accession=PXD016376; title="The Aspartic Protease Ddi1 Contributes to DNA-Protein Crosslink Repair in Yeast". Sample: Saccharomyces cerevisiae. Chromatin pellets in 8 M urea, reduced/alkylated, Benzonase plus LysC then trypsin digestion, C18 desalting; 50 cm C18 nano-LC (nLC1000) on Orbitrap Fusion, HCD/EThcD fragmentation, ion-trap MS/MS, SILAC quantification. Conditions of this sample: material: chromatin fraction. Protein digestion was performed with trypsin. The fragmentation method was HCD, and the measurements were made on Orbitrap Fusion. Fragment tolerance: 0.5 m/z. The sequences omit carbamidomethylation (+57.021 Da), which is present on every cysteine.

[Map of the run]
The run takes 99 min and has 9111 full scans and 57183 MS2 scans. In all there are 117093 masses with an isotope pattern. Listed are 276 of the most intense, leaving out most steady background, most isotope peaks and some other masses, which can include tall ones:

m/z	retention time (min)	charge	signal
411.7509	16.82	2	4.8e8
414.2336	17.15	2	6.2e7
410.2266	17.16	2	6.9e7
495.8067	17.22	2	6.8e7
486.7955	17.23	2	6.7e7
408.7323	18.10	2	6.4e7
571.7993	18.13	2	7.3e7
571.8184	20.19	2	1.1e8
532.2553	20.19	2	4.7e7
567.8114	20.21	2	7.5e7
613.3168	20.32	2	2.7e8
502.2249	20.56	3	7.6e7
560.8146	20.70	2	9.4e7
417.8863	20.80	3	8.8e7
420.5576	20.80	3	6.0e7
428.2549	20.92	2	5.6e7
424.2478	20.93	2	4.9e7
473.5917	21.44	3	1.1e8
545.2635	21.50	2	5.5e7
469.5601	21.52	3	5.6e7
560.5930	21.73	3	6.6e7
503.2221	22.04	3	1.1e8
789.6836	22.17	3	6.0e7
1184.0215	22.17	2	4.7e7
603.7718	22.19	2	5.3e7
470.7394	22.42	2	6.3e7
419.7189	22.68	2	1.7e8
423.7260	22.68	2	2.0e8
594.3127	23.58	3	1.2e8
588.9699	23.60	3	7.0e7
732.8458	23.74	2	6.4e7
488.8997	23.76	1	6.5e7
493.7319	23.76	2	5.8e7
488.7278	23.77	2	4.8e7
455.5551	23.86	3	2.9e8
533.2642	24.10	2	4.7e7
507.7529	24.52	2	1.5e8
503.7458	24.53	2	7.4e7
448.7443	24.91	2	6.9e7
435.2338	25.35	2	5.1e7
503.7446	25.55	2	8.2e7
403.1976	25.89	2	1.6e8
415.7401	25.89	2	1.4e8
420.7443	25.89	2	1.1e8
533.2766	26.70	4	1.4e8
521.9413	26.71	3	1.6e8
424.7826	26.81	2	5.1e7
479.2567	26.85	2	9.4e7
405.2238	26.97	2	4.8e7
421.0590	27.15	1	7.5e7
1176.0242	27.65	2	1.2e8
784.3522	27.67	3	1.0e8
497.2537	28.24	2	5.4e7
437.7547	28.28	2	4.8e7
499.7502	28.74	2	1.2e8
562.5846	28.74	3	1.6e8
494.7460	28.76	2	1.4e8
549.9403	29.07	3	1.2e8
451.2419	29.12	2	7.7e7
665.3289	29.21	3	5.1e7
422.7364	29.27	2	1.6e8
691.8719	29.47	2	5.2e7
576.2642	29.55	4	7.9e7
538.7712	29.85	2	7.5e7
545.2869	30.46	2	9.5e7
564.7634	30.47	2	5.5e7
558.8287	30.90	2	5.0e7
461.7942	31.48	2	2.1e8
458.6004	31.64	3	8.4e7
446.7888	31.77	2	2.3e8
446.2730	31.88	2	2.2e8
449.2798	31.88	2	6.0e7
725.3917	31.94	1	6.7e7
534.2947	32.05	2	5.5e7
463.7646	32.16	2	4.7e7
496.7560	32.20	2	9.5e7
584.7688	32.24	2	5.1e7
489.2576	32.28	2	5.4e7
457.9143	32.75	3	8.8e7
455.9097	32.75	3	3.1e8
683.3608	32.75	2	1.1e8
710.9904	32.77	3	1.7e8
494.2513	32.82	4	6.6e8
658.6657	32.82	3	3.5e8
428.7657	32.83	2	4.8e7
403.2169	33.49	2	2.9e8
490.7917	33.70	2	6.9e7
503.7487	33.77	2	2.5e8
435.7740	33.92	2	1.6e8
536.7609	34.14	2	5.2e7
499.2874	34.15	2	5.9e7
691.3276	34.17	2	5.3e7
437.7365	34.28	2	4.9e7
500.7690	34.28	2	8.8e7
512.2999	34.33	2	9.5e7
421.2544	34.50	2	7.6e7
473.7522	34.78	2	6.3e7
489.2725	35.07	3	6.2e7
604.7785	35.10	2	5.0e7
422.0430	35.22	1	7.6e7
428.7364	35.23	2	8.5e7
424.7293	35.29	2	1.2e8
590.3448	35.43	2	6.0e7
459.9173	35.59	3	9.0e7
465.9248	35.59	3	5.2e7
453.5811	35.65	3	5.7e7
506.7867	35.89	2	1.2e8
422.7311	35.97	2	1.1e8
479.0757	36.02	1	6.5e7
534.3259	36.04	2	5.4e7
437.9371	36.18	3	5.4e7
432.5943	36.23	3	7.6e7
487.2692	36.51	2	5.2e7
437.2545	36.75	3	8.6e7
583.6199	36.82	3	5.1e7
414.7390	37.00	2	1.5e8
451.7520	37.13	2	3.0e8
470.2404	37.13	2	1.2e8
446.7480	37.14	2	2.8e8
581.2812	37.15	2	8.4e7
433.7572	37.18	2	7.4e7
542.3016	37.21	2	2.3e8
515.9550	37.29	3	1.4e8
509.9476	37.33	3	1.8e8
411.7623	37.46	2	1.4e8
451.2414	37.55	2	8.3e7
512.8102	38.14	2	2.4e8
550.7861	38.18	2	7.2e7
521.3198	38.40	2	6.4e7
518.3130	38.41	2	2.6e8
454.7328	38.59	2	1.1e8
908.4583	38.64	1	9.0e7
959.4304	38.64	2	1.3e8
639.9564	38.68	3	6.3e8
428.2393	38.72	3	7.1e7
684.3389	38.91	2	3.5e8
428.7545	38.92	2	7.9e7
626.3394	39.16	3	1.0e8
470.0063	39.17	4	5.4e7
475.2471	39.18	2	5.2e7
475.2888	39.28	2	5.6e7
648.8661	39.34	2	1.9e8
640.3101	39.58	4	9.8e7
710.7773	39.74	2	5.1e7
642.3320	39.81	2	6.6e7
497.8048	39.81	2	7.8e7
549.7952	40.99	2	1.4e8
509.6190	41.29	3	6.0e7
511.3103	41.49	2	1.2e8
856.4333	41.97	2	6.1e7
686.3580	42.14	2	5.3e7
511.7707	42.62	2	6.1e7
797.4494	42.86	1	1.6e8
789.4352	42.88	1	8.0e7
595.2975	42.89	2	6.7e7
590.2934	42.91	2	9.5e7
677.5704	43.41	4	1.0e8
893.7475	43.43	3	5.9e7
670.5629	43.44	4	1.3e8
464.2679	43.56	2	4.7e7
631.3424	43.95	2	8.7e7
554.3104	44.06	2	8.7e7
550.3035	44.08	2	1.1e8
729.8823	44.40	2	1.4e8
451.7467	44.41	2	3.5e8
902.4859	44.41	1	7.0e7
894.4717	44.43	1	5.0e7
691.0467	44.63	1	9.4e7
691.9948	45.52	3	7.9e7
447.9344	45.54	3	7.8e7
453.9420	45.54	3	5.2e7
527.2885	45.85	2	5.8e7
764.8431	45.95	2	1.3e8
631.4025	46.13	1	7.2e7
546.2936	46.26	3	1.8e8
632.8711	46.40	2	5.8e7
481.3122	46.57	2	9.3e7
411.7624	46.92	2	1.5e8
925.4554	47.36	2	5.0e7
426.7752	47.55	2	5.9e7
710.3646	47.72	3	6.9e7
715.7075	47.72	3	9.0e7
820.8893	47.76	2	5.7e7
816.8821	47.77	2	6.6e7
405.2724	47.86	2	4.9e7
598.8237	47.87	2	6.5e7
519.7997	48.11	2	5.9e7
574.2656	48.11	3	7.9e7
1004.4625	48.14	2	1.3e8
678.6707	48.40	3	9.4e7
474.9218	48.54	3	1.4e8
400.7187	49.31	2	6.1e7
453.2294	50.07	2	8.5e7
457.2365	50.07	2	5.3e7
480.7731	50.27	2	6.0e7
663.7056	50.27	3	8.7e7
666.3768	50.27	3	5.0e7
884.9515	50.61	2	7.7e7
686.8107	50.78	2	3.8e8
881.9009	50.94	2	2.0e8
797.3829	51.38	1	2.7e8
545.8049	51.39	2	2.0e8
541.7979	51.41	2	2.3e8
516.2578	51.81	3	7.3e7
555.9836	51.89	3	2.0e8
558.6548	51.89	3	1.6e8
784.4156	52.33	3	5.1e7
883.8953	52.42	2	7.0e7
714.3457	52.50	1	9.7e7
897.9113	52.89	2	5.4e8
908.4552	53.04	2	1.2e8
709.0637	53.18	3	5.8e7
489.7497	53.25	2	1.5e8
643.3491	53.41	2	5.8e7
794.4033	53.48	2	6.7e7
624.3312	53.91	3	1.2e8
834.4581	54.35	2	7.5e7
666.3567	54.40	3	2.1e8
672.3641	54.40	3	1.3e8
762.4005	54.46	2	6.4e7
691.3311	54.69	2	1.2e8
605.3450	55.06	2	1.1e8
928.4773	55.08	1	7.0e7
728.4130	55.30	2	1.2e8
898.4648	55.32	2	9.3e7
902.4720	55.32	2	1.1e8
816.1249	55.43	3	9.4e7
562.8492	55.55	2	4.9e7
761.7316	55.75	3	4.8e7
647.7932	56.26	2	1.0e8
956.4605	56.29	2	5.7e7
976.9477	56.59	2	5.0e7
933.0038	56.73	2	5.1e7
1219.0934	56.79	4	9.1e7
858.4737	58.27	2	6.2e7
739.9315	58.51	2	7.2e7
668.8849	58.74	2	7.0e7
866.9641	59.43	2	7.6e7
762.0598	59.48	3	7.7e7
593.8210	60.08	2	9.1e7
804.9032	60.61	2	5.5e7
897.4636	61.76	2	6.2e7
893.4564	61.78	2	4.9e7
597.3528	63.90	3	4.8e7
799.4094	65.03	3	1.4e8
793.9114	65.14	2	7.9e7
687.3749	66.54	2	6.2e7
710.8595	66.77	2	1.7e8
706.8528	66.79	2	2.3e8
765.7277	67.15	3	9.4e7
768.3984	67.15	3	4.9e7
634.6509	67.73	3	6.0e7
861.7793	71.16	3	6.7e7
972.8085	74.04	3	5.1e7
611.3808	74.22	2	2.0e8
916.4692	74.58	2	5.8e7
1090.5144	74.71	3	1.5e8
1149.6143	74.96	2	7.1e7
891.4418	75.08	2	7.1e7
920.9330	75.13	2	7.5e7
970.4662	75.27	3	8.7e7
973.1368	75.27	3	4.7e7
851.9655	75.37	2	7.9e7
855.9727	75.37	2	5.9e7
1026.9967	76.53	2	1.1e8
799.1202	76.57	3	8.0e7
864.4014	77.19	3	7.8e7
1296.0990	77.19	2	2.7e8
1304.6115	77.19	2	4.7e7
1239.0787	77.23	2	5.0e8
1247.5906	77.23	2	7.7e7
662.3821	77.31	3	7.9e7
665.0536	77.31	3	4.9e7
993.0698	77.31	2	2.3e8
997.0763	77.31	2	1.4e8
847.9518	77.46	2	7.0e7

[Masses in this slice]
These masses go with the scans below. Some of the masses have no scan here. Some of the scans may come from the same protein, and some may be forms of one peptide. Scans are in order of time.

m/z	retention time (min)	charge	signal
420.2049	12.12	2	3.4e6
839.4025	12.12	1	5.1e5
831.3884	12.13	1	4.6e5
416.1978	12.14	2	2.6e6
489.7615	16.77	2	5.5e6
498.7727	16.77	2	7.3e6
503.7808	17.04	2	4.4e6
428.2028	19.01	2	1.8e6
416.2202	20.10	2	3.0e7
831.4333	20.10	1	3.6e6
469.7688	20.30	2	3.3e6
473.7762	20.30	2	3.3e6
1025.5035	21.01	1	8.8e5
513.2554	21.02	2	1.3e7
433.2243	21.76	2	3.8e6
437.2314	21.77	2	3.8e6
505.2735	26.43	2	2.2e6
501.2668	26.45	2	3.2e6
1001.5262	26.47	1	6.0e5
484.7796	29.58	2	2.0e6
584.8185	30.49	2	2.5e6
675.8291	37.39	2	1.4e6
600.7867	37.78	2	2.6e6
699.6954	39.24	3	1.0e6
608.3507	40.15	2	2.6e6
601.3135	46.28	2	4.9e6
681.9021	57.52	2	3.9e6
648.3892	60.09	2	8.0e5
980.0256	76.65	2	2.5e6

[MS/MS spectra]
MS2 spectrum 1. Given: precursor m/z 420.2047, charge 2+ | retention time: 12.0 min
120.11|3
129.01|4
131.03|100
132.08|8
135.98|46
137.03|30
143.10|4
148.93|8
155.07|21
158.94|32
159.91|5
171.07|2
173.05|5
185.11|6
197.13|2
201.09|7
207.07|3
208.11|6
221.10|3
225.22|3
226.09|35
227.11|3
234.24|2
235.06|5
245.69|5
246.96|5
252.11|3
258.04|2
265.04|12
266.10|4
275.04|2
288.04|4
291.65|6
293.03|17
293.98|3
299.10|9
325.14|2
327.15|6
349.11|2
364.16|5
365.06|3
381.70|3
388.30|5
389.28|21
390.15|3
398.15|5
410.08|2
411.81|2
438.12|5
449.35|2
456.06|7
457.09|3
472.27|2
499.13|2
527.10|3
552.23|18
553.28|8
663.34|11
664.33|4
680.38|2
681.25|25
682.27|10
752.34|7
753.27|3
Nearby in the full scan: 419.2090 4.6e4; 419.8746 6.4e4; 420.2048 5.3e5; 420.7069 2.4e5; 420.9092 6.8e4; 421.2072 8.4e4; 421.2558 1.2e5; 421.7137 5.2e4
Match: SAEYYAK[Label:13C(6)15N(2)] (very high, 99%)
Source protein: Large ribosomal subunit protein uL13A (RPL16A, P26784) (or a close relative)
Assignments:
131.03	a2+
135.98	immonium Y
155.07	y1+
158.94	b2+
208.11	y2-H2O+
226.09	y2+
288.04	b3+
389.28	y3+
390.15	y3+ isotope
552.23	y4+
553.28	y4+ isotope
663.34	y5-H2O+
681.25	y5+
682.27	y5+ isotope
752.34	y6+
753.27	y6+ isotope

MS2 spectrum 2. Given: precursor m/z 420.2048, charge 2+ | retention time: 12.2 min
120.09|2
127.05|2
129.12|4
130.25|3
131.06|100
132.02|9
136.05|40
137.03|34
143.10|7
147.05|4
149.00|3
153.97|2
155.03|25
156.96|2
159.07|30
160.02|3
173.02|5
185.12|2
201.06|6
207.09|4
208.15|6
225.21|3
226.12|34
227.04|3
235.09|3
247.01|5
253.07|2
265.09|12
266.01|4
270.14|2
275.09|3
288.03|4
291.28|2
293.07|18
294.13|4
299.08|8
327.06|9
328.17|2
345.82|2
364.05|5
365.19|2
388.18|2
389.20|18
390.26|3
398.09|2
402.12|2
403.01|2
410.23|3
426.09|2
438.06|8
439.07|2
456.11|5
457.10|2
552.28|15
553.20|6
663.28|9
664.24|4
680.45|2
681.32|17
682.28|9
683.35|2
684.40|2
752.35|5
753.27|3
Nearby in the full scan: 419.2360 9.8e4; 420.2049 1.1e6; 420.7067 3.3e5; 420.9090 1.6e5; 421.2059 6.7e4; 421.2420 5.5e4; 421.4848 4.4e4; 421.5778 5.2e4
The same precursor as scan 1 and at about the same time. Shared peaks include scan 1's b2+, b3+, y1+, y2+, y3+, y4+, y5+ and y6+.
Match: SAEYYAK[Label:13C(6)15N(2)] (very high, 99%)
Source protein: Large ribosomal subunit protein uL13A (RPL16A, P26784) (or a close relative)
Assignments:
131.06	a2+
136.05	immonium Y
155.03	y1+
159.07	b2+
208.15	y2-H2O+
226.12	y2+
270.14	b3-H2O+
288.03	b3+
389.20	y3+
390.26	y3+ isotope
552.28	y4+
553.20	y4+ isotope
663.28	y5-H2O+
681.32	y5+
682.28	y5+ isotope
752.35	y6+
753.27	y6+ isotope

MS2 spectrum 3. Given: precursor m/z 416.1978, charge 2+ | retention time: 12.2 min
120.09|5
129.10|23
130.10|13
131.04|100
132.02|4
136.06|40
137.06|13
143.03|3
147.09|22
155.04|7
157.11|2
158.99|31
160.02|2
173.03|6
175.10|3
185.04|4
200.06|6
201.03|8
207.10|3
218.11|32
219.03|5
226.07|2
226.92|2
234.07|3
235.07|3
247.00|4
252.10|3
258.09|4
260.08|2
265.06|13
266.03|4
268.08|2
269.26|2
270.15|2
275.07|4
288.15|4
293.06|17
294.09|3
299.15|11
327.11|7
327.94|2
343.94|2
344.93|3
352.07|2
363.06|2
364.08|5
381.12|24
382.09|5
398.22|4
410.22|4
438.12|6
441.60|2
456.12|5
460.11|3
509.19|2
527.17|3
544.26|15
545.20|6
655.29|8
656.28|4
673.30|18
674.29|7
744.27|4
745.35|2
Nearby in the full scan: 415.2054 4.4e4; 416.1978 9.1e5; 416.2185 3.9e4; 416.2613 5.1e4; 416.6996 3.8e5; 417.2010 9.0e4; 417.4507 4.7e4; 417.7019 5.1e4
Against scan 1, the neutral mass is about 8.01 Da lighter. Shared peaks include scan 1's b2+ and b3+. Shifted by that mass: scan 1's y1+ to 147.09, y2+ to 218.11, y3+ to 381.12, y4+ to 544.26, y5+ to 673.30.
Match: SAEYYAK (very high, 99%)
Source protein: Large ribosomal subunit protein uL13A (RPL16A, P26784) (or a close relative)
Assignments:
129.10	y1-H2O+
131.04	a2+
136.06	immonium Y
147.09	y1+
158.99	b2+
218.11	y2+
260.08	a3+
288.15	b3+
381.12	y3+
382.09	y3+ isotope
544.26	y4+
545.20	y4+ isotope
655.29	y5-H2O+
673.30	y5+
674.29	y5+ isotope
744.27	y6+
745.35	y6+ isotope

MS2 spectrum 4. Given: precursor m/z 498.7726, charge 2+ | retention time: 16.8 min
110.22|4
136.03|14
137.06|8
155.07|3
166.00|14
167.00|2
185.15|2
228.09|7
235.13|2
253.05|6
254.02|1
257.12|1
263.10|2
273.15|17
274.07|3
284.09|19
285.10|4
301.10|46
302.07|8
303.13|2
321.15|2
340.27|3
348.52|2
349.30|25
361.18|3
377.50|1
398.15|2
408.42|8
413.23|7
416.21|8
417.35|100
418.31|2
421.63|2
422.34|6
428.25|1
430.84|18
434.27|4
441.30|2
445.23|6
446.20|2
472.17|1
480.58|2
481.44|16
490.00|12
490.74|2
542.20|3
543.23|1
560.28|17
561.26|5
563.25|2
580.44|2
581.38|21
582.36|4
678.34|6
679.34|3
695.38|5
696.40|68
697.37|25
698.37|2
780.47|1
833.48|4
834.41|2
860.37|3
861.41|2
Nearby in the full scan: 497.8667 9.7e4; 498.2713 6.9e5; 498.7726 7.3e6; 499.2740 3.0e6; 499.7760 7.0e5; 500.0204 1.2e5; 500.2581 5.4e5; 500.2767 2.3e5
Match: YHDFLR[Label:13C(6)15N(4)]K[Label:13C(6)15N(2)] (very high, 99%)
Source protein: Large ribosomal subunit protein uL13A (RPL16A, P26784) (or a close relative)
Assignments:
110.22	immonium H
155.07	y1+
273.15	a2+
284.09	b2-NH3+
301.10	b2+
408.42	y6-H2O++
416.21	b3+
417.35	y6++
434.27	y3+
490.00	precursor-H2O++
563.25	b4+
581.38	y4+
582.36	y4+ isotope
678.34	y5-H2O+
696.40	y5+
697.37	y5+ isotope
833.48	y6+
834.41	y6+ isotope

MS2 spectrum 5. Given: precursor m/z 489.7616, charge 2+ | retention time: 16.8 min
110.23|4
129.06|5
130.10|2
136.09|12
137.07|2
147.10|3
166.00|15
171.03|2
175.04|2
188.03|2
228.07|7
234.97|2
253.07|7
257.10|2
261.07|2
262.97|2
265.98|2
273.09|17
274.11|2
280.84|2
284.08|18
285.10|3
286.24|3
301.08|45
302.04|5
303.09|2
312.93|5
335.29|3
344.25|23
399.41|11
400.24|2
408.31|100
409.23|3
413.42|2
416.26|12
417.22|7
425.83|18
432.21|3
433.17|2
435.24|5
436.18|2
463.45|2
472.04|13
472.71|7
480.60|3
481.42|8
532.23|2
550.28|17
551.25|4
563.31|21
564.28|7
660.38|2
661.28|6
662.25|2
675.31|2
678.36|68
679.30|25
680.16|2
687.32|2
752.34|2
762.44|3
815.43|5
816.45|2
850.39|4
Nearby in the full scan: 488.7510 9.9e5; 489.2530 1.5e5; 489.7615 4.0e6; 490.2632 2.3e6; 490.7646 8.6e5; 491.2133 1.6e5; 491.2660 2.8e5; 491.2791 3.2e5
Against scan 4, the neutral mass is about 18.02 Da lighter. The peaks in common include that scan's b2+. Shifted by that mass, divided by the ion's charge: that scan's y3+ to 416.26, y4+ to 563.31, y5+ to 678.36, y6++ to 408.31.
Match: YHDFLRK (very high, 99%)
Source protein: Large ribosomal subunit protein uL13A (RPL16A, P26784) (or a close relative)
Assignments:
129.06	y1-H2O+
147.10	y1+
273.09	a2+
284.08	b2-NH3+
286.24	y2-NH3+
301.08	b2+
408.31	y6++
416.26	y3+
563.31	y4+
564.28	y4+ isotope
660.38	y5-H2O+
661.28	y5-NH3+
662.25	y5-NH3+ isotope
678.36	y5+
679.30	y5+ isotope

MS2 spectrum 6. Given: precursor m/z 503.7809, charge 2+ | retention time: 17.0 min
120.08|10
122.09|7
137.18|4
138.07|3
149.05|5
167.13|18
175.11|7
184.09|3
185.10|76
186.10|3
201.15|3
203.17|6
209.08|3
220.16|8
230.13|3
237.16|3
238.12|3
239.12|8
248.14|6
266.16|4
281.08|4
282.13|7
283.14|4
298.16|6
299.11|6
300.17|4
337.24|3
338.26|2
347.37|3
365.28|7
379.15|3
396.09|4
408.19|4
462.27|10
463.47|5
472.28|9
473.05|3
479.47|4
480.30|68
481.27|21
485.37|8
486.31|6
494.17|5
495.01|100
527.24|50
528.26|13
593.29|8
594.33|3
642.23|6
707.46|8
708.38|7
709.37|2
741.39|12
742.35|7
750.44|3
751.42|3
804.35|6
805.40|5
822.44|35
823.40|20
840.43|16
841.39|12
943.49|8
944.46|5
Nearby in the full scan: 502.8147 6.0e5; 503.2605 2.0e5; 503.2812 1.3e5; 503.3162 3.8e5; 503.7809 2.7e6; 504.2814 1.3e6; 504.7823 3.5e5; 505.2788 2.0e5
Match: R[Label:13C(6)15N(4)]VVDINDR[Label:13C(6)15N(4)] (very high, 99%)
Source protein: C-1-tetrahydrofolate synthase, mitochondrial (MIS1, P09440) (or a close relative)
Assignments:
167.13	y1-H2O+
185.10	y1+
248.14	b2-H2O+
266.16	b2+
282.13	y2-H2O+
300.17	y2+
337.24	a3+
347.37	b3-H2O+
365.28	b3+
462.27	b4-H2O+
480.30	b4+
481.27	b4+ isotope
495.01	precursor-H2O++
527.24	y4+
528.26	y4+ isotope
593.29	b5+
594.33	b5+ isotope
642.23	y5+
707.46	b6+
741.39	y6+
742.35	y6+ isotope
804.35	b7-H2O+
822.44	b7+
840.43	y7+

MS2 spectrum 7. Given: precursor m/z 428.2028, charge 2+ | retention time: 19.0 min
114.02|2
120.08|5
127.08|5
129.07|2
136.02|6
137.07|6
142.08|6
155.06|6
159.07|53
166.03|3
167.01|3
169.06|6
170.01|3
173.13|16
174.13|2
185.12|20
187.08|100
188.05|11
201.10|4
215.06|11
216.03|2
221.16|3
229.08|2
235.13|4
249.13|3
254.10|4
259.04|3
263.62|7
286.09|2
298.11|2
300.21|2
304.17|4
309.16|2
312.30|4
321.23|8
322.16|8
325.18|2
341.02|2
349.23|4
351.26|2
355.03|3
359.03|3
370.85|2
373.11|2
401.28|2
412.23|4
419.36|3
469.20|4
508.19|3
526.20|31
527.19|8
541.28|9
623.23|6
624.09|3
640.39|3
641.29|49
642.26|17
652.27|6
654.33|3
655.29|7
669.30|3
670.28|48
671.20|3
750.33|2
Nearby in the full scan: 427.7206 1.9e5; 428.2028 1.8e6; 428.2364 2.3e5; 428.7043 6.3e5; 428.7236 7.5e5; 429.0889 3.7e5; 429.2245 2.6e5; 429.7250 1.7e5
Match: DVDGFHR[Label:13C(6)15N(4)] (very high, 99%)
Source protein: C-1-tetrahydrofolate synthase, mitochondrial (MIS1, P09440)
Assignments:
120.08	immonium F
185.12	y1+
187.08	a2+
215.06	b2+
304.17	y2-H2O+
322.16	y2+
469.20	y3+
526.20	y4+
527.19	y4+ isotope
623.23	y5-H2O+
624.09	y5-H2O+ isotope
641.29	y5+
642.26	y5+ isotope

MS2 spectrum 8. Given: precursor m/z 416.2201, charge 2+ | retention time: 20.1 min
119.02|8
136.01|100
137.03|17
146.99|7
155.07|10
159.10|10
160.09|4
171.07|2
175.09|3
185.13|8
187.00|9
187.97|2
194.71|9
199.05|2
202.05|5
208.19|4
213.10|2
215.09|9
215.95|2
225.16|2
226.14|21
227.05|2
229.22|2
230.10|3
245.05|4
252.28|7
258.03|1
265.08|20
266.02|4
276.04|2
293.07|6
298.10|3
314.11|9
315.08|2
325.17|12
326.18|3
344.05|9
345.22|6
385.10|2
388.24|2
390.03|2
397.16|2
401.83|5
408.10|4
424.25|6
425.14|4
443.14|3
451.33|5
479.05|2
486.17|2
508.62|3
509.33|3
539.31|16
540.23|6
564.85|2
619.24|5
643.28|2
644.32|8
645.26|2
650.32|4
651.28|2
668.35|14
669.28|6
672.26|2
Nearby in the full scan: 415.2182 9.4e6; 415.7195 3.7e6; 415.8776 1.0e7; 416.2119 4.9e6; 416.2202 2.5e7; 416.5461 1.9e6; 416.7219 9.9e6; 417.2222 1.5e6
Match: YEDVVAK[Label:13C(6)15N(2)] (very high, 99%)
Source protein: Large ribosomal subunit protein uL13A (RPL16A, P26784) (or a close relative)
Assignments:
155.07	y1+
208.19	y2-H2O+
226.14	y2+
265.08	a2+
293.07	b2+
325.17	y3+
390.03	b3-H2O+
408.10	b3+
424.25	y4+
539.31	y5+
540.23	y5+ isotope
650.32	y6-H2O+
668.35	y6+
669.28	y6+ isotope

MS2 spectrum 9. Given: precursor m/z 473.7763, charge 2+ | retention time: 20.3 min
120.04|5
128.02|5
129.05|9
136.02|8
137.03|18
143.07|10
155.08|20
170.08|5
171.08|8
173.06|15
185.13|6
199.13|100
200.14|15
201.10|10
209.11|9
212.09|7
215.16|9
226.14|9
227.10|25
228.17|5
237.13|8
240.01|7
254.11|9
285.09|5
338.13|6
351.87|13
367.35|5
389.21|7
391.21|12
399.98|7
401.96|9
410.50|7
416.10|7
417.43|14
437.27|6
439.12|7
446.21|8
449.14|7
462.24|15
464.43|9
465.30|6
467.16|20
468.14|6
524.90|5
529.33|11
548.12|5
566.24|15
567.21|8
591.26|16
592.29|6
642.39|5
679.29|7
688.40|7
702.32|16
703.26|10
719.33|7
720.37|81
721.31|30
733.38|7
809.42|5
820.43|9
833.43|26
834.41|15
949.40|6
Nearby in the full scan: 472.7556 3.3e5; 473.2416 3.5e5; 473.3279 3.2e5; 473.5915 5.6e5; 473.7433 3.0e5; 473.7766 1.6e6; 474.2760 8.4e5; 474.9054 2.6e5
Match: LLEEAHVK[Label:13C(6)15N(2)] (very high, 99%)
Source protein: C-1-tetrahydrofolate synthase, mitochondrial (MIS1, P09440)
Assignments:
137.03	y1-H2O+
155.08	y1+
199.13	a2+
209.11	b2-H2O+
227.10	b2+
237.13	y2-NH3+
254.11	y2+
338.13	b3-H2O+
391.21	y3+
417.43	y7++
462.24	y4+
467.16	b4-H2O+
468.14	b4-H2O+ isotope
591.26	y5+
592.29	y5+ isotope
702.32	y6-H2O+
720.37	y6+
721.31	y6+ isotope
833.43	y7+
834.41	y7+ isotope

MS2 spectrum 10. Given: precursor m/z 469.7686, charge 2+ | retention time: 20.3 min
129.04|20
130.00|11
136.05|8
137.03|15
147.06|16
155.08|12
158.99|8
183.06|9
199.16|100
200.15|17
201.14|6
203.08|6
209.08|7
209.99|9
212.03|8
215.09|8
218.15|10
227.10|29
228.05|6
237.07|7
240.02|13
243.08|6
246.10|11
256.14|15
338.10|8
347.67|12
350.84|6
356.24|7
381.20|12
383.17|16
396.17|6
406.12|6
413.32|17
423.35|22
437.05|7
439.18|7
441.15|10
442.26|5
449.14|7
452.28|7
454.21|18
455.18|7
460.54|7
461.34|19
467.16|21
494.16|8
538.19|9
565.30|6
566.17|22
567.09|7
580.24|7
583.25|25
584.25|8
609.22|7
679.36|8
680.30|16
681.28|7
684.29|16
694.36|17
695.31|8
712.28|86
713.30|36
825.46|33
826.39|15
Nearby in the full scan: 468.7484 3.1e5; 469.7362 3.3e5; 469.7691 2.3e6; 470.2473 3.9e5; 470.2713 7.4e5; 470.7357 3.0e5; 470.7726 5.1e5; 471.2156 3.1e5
Against scan 9, the neutral mass is about 8.02 Da lighter. Recurring here: scan 9's b2+. Shifted by that mass: that scan's y1+ to 147.06, y2+ to 246.10, y3+ to 383.17, y4+ to 454.21, y5+ to 583.25.
Match: LLEEAHVK (very high, 99%)
Source protein: C-1-tetrahydrofolate synthase, mitochondrial (MIS1, P09440)
Assignments:
129.04	y1-H2O+
147.06	y1+
199.16	a2+
209.08	b2-H2O+
227.10	b2+
246.10	y2+
338.10	b3-H2O+
356.24	b3+
383.17	y3+
413.32	y7++
454.21	y4+
455.18	y4+ isotope
467.16	b4-H2O+
538.19	b5-H2O+
565.30	y5-H2O+
583.25	y5+
584.25	y5+ isotope
712.28	y6+
713.30	y6+ isotope
825.46	y7+
826.39	y7+ isotope

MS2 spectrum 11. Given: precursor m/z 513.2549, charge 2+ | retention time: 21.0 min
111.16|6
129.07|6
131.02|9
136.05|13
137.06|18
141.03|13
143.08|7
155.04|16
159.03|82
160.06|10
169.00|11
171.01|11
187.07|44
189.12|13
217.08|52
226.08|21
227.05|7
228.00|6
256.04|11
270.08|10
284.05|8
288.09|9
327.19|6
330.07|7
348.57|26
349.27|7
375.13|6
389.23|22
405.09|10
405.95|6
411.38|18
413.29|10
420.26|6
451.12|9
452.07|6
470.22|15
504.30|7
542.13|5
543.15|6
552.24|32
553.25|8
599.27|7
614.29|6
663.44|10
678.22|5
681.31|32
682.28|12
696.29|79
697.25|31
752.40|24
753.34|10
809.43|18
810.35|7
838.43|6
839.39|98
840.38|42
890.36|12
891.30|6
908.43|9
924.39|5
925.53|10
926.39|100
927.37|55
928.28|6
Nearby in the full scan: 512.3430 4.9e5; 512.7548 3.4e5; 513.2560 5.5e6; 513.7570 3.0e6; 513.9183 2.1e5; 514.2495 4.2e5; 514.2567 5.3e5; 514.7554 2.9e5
Relative to scan 2, the neutral mass is about 186.10 Da heavier. Recurring here: scan 2's y1+, y2+, y3+, y4+, y5+ and y6+.
Match: VSSAEYYAK[Label:13C(6)15N(2)] (very high, 99%)
Source protein: Large ribosomal subunit protein uL13A (RPL16A, P26784)
Assignments:
136.05	immonium Y
137.06	y1-H2O+
155.04	y1+
159.03	a2+
169.00	b2-H2O+
187.07	b2+
226.08	y2+
256.04	b3-H2O+
327.19	b4-H2O+
389.23	y3+
420.26	y7++
504.30	precursor-H2O++
552.24	y4+
553.25	y4+ isotope
681.31	y5+
682.28	y5+ isotope
752.40	y6+
753.34	y6+ isotope
839.39	y7+
840.38	y7+ isotope
908.43	y8-H2O+
926.39	y8+
927.37	y8+ isotope

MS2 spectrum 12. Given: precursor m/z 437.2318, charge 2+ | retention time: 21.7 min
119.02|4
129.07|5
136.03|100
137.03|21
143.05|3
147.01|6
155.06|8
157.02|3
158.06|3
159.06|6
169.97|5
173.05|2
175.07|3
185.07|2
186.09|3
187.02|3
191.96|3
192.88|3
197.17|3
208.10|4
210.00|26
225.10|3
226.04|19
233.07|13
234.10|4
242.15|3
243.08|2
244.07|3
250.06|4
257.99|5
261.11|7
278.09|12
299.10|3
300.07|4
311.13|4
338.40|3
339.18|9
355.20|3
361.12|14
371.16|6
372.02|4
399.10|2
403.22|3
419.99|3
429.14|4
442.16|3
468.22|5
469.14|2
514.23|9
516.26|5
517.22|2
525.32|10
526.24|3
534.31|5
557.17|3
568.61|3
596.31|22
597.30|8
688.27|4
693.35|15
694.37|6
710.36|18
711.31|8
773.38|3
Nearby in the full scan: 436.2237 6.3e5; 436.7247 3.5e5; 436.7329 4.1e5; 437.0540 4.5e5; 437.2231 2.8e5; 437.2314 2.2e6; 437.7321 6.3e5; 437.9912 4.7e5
Match: YNAGELAK[Label:13C(6)15N(2)] (very high, 99%)
Source protein: C-1-tetrahydrofolate synthase, mitochondrial (MIS1, P09440)
Assignments:
155.06	y1+
208.10	y2-H2O+
226.04	y2+
250.06	a2+
261.11	b2-NH3+
278.09	b2+
339.18	y3+
468.22	y4+
525.32	y5+
526.24	y5+ isotope
596.31	y6+
597.30	y6+ isotope
693.35	y7-NH3+
694.37	y7-NH3+ isotope
710.36	y7+
711.31	y7+ isotope

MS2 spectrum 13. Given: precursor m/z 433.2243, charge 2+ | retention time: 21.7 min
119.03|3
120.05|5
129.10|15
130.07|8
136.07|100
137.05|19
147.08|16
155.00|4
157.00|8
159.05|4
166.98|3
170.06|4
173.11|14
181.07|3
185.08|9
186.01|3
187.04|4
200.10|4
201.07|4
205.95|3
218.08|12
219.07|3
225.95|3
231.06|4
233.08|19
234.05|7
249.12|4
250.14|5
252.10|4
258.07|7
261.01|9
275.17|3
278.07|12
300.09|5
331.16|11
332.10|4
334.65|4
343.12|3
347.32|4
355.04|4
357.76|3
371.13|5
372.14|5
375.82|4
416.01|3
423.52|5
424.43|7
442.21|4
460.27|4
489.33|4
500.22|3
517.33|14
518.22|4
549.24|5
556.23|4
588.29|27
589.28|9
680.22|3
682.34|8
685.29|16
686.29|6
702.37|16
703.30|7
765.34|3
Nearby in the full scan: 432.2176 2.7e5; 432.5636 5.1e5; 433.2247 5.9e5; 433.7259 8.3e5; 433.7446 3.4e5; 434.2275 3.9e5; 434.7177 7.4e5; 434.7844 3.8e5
Compared with scan 12, this peptide measures about 8.01 Da lighter. The peaks in common include that scan's b2+. Shifted by that mass: that scan's y1+ to 147.08, y2+ to 218.08, y3+ to 331.16, y4+ to 460.27, y5+ to 517.33.
Match: YNAGELAK (very high, 99%)
Source protein: C-1-tetrahydrofolate synthase, mitochondrial (MIS1, P09440)
Assignments:
129.10	y1-H2O+
147.08	y1+
200.10	y2-H2O+
201.07	y2-NH3+
218.08	y2+
261.01	b2-NH3+
278.07	b2+
331.16	y3+
442.21	y4-H2O+
460.27	y4+
500.22	y5-NH3+
517.33	y5+
588.29	y6+
589.28	y6+ isotope
685.29	y7-NH3+
686.29	y7-NH3+ isotope
702.37	y7+
703.30	y7+ isotope

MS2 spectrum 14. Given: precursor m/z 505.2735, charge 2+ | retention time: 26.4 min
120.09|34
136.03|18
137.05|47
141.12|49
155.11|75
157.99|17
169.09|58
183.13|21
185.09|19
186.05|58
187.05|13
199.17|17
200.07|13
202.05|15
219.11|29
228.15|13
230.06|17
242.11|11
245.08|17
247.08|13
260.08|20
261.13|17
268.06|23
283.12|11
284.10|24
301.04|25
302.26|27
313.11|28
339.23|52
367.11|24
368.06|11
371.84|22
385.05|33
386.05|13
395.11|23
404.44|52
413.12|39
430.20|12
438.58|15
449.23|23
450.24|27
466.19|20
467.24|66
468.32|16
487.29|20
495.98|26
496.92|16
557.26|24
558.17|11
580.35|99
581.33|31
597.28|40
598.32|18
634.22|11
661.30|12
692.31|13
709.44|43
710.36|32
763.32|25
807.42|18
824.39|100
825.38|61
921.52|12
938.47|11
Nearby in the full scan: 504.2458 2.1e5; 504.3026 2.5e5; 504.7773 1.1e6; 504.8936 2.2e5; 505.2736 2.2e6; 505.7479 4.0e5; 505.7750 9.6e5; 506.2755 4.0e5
Match: ANDEIQAIK[Label:13C(6)15N(2)] (very high, 99%)
Source protein: C-1-tetrahydrofolate synthase, mitochondrial (MIS1, P09440)
Assignments:
137.05	y1-H2O+
155.11	y1+
157.99	a2+
169.09	b2-NH3+
186.05	b2+
268.06	y2+
283.12	b3-H2O+
284.10	b3-NH3+
301.04	b3+
339.23	y3+
413.12	b4-NH3+ or y7++
430.20	b4+
450.24	y4-NH3+
467.24	y4+
468.32	y4+ isotope
580.35	y5+
581.33	y5+ isotope
709.44	y6+
807.42	y7-NH3+
824.39	y7+
825.38	y7+ isotope
938.47	y8+

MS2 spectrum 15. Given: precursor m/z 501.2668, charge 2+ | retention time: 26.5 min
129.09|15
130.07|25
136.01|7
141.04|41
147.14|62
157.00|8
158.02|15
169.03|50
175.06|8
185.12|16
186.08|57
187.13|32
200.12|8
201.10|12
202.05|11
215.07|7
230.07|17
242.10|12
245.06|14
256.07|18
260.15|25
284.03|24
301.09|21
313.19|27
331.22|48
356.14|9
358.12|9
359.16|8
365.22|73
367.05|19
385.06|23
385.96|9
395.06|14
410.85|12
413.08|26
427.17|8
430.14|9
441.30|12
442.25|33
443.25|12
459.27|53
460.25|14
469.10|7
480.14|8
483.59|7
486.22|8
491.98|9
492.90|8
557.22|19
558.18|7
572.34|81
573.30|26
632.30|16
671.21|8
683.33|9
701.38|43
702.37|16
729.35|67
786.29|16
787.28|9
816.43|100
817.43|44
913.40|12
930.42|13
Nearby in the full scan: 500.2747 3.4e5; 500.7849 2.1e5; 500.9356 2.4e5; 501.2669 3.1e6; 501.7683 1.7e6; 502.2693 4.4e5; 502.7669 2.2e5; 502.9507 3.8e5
Against scan 14, the neutral mass is about 8.01 Da lighter. Shared peaks include that scan's b2+, b3+ and b4+. Shifted by that mass: that scan's y1+ to 147.14, y2+ to 260.15, y3+ to 331.22, y4+ to 459.27, y5+ to 572.34.
Match: ANDEIQAIK (very high, 99%)
Source protein: C-1-tetrahydrofolate synthase, mitochondrial (MIS1, P09440)
Assignments:
129.09	y1-H2O+
130.07	y1-NH3+
147.14	y1+
158.02	a2+
169.03	b2-NH3+
186.08	b2+
242.10	y2-H2O+
260.15	y2+
284.03	b3-NH3+
301.09	b3+
313.19	y3-H2O+
331.22	y3+
413.08	b4-NH3+
430.14	b4+
459.27	y4+
460.25	y4+ isotope
572.34	y5+
573.30	y5+ isotope
671.21	b6+
701.38	y6+
702.37	y6+ isotope
816.43	y7+
817.43	y7+ isotope
913.40	y8-NH3+
930.42	y8+

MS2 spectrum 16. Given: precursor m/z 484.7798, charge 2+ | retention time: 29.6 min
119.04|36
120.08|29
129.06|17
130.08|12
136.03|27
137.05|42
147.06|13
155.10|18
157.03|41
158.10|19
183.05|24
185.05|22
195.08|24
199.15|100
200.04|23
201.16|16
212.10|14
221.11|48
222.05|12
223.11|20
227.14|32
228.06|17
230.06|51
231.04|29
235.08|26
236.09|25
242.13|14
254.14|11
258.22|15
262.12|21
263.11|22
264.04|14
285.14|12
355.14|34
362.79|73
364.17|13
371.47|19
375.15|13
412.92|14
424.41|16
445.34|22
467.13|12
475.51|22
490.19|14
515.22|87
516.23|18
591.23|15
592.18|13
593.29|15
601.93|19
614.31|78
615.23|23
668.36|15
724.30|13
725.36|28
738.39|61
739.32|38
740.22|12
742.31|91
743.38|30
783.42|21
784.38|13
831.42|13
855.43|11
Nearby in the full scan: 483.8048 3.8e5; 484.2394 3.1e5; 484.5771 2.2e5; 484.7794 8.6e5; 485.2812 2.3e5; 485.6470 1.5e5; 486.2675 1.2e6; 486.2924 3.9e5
Match: IIQVGARPD (very high, 99%)
Source protein: C-1-tetrahydrofolate synthase, mitochondrial (MIS1, P09440)
Assignments:
199.15	a2+
227.14	b2+
230.06	y4++
231.04	y2+
258.22	y5++
355.14	b3+
515.22	y5+
516.23	y5+ isotope
614.31	y6+
615.23	y6+ isotope
724.30	y7-H2O+
738.39	b7+
742.31	y7+
743.38	y7+ isotope
855.43	y8+

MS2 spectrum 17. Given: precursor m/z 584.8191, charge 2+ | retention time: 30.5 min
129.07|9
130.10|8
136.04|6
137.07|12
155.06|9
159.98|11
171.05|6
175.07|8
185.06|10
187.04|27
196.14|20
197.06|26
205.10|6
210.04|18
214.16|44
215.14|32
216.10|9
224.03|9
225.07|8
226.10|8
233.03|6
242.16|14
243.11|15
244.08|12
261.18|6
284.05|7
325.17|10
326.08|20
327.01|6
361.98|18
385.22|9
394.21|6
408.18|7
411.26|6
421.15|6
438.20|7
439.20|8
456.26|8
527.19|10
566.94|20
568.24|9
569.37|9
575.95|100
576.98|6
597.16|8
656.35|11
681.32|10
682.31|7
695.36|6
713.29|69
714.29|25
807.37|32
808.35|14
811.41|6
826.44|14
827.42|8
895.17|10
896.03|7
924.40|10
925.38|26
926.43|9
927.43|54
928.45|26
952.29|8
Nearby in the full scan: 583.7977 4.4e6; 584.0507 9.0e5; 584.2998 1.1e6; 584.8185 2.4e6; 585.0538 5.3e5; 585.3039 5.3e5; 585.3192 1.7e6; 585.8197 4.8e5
Match: QITIGEAATEK[Label:13C(6)15N(2)] (very high, 99%)
Source protein: C-1-tetrahydrofolate synthase, mitochondrial (MIS1, P09440)
Assignments:
137.07	y1-H2O+
155.06	y1+
214.16	a2+
224.03	b2-H2O+
242.16	b2+
284.05	y2+
325.17	b3-H2O+
326.08	b3-NH3+
385.22	y3+
456.26	y4+ or b4+
527.19	y5+
575.95	precursor-H2O++
656.35	y6+
713.29	y7+
714.29	y7+ isotope
826.44	y8+
827.42	y8+ isotope
927.43	y9+
928.45	y9+ isotope

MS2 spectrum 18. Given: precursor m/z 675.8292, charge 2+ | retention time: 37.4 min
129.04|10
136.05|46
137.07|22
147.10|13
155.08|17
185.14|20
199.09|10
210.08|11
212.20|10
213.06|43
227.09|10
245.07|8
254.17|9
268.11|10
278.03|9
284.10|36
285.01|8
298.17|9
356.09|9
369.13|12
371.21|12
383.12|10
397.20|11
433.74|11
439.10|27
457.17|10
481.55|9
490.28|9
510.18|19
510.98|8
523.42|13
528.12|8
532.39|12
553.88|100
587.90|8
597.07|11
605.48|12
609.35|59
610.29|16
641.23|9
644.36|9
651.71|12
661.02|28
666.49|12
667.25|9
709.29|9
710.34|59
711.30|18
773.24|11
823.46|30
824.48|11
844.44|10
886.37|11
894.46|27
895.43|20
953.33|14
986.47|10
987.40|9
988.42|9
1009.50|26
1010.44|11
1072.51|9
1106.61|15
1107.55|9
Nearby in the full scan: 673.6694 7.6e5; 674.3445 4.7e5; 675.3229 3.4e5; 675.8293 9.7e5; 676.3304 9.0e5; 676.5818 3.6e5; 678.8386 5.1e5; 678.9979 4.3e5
Match: EDPDALTPEEVK[Label:13C(6)15N(2)] (very high, 99%)
Source protein: C-1-tetrahydrofolate synthase, mitochondrial (MIS1, P09440)
Assignments:
155.08	y1+
227.09	b2-H2O+
245.07	b2+
254.17	y2+
383.12	y3+
439.10	b4-H2O+
457.17	b4+
510.18	b5-H2O+
528.12	b5+
553.88	y10++
609.35	y5+
610.29	y5+ isotope
641.23	b6+
710.34	y6+
711.30	y6+ isotope
823.46	y7+
824.48	y7+ isotope
894.46	y8+
1009.50	y9+
1010.44	y9+ isotope
1106.61	y10+
1107.55	y10+ isotope

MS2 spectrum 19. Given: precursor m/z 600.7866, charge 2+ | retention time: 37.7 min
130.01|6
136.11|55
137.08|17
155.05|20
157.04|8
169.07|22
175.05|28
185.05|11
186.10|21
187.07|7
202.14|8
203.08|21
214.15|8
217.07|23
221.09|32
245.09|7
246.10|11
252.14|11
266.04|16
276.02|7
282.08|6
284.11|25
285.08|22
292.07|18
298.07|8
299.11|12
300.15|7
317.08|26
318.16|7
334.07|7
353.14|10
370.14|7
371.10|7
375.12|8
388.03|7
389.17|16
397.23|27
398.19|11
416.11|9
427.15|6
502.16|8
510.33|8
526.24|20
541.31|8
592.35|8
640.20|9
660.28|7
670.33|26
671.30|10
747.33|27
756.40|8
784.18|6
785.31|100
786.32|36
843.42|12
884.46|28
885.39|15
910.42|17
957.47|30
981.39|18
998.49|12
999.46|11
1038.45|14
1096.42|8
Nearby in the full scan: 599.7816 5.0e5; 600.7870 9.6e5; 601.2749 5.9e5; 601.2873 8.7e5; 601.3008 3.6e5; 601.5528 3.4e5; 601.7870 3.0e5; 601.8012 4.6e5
Match: DSNVDCIIEK[Label:13C(6)15N(2)] (very high, 99%)
Source protein: C-1-tetrahydrofolate synthase, mitochondrial (MIS1, P09440)
Assignments:
155.05	y1+
175.05	a2+
185.05	b2-H2O+
203.08	b2+
284.11	y2+
299.11	b3-H2O+
317.08	b3+
388.03	a4+
397.23	y3+
416.11	b4+
510.33	y4+
670.33	y5+
671.30	y5+ isotope
785.31	y6+
786.32	y6+ isotope
884.46	y7+
885.39	y7+ isotope
998.49	y8+

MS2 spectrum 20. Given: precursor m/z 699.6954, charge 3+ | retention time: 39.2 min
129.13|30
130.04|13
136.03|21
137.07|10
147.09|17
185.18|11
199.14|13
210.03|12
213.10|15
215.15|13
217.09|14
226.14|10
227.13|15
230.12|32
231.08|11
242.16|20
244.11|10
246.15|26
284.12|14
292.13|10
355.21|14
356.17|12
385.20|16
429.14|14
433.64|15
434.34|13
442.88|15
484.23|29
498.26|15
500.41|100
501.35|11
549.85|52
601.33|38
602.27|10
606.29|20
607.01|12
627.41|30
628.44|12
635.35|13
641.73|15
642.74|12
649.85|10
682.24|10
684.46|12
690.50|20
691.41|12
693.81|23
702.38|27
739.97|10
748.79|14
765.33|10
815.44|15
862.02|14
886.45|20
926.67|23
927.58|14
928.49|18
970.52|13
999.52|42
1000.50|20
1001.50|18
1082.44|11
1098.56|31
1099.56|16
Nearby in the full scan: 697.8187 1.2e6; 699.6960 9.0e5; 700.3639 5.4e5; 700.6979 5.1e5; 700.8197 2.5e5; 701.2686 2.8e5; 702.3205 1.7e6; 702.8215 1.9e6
Match: RLDIEKEDPDALTPEEVK (very high, 99%)
Source protein: C-1-tetrahydrofolate synthase, mitochondrial (MIS1, P09440)
Assignments:
129.13	a1+ or y1-H2O+
147.09	y1+
242.16	a2+
246.15	y2+
385.20	b3+
442.88	b7++
498.26	b4+
500.41	b8++
549.85	y10++
601.33	y5+
602.27	y5+ isotope
606.29	b10++
627.41	b5+
628.44	b5+ isotope
693.81	precursor-H2O+++
702.38	y6+
739.97	b13-H2O++
748.79	b13++
815.44	y7+
862.02	b15++
886.45	y8+
926.67	b16++
999.52	b8+
1000.50	b8+ isotope
1098.56	y10+
1099.56	y10+ isotope

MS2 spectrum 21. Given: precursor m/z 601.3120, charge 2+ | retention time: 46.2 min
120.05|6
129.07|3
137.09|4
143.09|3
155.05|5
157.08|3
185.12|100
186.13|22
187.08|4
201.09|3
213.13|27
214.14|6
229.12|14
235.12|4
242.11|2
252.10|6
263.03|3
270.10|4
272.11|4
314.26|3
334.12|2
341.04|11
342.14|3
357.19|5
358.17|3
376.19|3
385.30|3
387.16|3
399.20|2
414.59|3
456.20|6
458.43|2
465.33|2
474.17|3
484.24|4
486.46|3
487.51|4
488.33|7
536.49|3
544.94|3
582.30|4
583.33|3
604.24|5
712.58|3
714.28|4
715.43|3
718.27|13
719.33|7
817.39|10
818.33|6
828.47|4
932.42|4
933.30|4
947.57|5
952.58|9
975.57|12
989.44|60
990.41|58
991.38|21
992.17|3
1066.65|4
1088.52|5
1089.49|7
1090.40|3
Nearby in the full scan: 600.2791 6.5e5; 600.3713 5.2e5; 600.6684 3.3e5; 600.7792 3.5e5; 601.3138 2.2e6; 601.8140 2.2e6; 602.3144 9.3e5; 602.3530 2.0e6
Match: LVGDVDFDSVK[Label:13C(6)15N(2)] (very high, 99%)
Source protein: C-1-tetrahydrofolate synthase, mitochondrial (MIS1, P09440)
Assignments:
120.05	immonium F
137.09	y1-H2O+
155.05	y1+
185.12	a2+
213.13	b2+
242.11	a3+
252.10	b3-H2O+
270.10	b3+
341.04	y3+
357.19	a4+
385.30	b4+
456.20	y4+
484.24	b5+
718.27	y6+
719.33	y6+ isotope
817.39	y7+
818.33	y7+ isotope
932.42	y8+
989.44	y9+
1088.52	y10+

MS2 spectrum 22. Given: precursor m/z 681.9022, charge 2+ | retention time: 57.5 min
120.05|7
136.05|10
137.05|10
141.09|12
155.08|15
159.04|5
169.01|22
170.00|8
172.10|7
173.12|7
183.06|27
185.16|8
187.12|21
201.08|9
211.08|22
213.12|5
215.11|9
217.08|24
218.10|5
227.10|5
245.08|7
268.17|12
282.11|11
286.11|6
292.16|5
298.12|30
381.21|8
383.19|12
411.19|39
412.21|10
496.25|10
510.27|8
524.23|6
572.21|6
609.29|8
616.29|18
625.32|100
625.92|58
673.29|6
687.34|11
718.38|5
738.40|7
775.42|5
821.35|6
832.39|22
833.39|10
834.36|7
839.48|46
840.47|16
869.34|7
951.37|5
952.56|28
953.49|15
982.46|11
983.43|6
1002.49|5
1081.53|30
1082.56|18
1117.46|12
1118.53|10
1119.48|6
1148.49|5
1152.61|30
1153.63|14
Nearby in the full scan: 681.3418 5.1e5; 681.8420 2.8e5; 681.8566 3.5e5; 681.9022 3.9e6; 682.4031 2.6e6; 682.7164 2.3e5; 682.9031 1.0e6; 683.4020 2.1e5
Match: LPAEITEVELLK[Label:13C(6)15N(2)] (very high, 99%)
Source protein: C-1-tetrahydrofolate synthase, mitochondrial (MIS1, P09440)
Assignments:
155.08	y1+
183.06	a2+
211.08	b2+
268.17	y2+
282.11	b3+
381.21	y3+
383.19	a4+
411.19	b4+
412.21	b4+ isotope
496.25	a5+
510.27	y4+
524.23	b5+
609.29	y5+
616.29	y11-H2O++
625.32	b6+
738.40	y6+
821.35	y7-H2O+
839.48	y7+
840.47	y7+ isotope
952.56	y8+
953.49	y8+ isotope
982.46	b9+
983.43	b9+ isotope
1081.53	y9+
1082.56	y9+ isotope
1152.61	y10+
1153.63	y10+ isotope

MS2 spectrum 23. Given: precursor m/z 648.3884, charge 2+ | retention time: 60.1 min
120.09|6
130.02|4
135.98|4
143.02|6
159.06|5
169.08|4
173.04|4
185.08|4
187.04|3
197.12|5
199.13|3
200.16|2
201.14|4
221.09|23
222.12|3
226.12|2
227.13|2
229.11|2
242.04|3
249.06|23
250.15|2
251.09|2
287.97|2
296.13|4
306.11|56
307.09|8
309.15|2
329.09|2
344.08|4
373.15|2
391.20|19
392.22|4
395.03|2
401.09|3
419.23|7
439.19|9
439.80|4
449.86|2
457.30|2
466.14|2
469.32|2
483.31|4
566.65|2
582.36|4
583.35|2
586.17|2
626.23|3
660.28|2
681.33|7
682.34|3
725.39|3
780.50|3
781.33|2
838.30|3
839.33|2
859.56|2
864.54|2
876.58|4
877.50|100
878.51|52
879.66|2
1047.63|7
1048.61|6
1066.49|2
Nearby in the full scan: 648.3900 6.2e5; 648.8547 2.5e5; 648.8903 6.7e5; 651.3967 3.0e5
Match: TFGIPVVVAINR[Label:13C(6)15N(4)] (very high, 99%)
Source protein: C-1-tetrahydrofolate synthase, mitochondrial (MIS1, P09440)
Assignments:
120.09	immonium F
185.08	y1+
221.09	a2+
249.06	b2+
306.11	b3+
391.20	a4+
401.09	b4-H2O+
419.23	b4+
439.19	y8++
466.14	y4-NH3+
483.31	y4+
582.36	y5+
583.35	y5+ isotope
681.33	y6+
682.34	y6+ isotope
780.50	y7+
781.33	y7+ isotope
877.50	y8+
878.51	y8+ isotope
1047.63	y10+
1048.61	y10+ isotope

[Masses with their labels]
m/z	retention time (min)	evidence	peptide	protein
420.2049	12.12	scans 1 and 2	SAEYYAK[Label:13C(6)15N(2)]	RPL16A (or a close relative)
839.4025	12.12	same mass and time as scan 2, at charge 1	SAEYYAK[Label:13C(6)15N(2)]	RPL16A (or a close relative)
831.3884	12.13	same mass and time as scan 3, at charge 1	SAEYYAK	RPL16A (or a close relative)
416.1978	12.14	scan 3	SAEYYAK	RPL16A (or a close relative)
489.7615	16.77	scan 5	YHDFLRK	RPL16A (or a close relative)
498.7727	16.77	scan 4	YHDFLR[Label:13C(6)15N(4)]K[Label:13C(6)15N(2)]	RPL16A (or a close relative)
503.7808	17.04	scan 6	R[Label:13C(6)15N(4)]VVDINDR[Label:13C(6)15N(4)]	MIS1 (or a close relative)
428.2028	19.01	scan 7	DVDGFHR[Label:13C(6)15N(4)]	MIS1
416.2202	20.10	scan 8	YEDVVAK[Label:13C(6)15N(2)]	RPL16A (or a close relative)
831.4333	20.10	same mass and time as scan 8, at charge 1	YEDVVAK[Label:13C(6)15N(2)]	RPL16A (or a close relative)
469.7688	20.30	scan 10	LLEEAHVK	MIS1
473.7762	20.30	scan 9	LLEEAHVK[Label:13C(6)15N(2)]	MIS1
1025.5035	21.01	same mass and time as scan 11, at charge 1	VSSAEYYAK[Label:13C(6)15N(2)]	RPL16A
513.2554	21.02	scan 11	VSSAEYYAK[Label:13C(6)15N(2)]	RPL16A
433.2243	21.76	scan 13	YNAGELAK	MIS1
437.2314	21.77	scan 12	YNAGELAK[Label:13C(6)15N(2)]	MIS1
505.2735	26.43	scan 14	ANDEIQAIK[Label:13C(6)15N(2)]	MIS1
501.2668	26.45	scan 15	ANDEIQAIK	MIS1
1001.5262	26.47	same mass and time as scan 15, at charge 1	ANDEIQAIK	MIS1
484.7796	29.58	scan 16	IIQVGARPD	MIS1
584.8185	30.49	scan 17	QITIGEAATEK[Label:13C(6)15N(2)]	MIS1
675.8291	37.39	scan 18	EDPDALTPEEVK[Label:13C(6)15N(2)]	MIS1
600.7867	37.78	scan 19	DSNVDCIIEK[Label:13C(6)15N(2)]	MIS1
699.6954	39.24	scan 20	RLDIEKEDPDALTPEEVK	MIS1
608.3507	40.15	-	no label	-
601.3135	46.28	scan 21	LVGDVDFDSVK[Label:13C(6)15N(2)]	MIS1
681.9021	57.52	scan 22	LPAEITEVELLK[Label:13C(6)15N(2)]	MIS1
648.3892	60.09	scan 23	TFGIPVVVAINR[Label:13C(6)15N(4)]	MIS1
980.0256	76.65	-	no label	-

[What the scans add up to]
- Scans 1, 2, 3, 4, 5, 8 and 11: 4 peptides of Large ribosomal subunit protein uL13A (RPL16A, P26784). These scans cover residues 54-60, 149-155 and 162-170 of its 199 residues. 3 of the peptides could also come from a close relative.
- Scans 6, 7, 9, 10, 12, 13, 14, 15, 16, 17, 18, 19, 20, 21, 22 and 23: 13 peptides of C-1-tetrahydrofolate synthase, mitochondrial (MIS1, P09440). These scans cover residues 51-59, 71-79, 93-114, 152-166, 184-191, 281-291, 528-545, 561-568, 572-582 and 788-799 of its 975 residues. 1 of the peptides could also come from a close relative.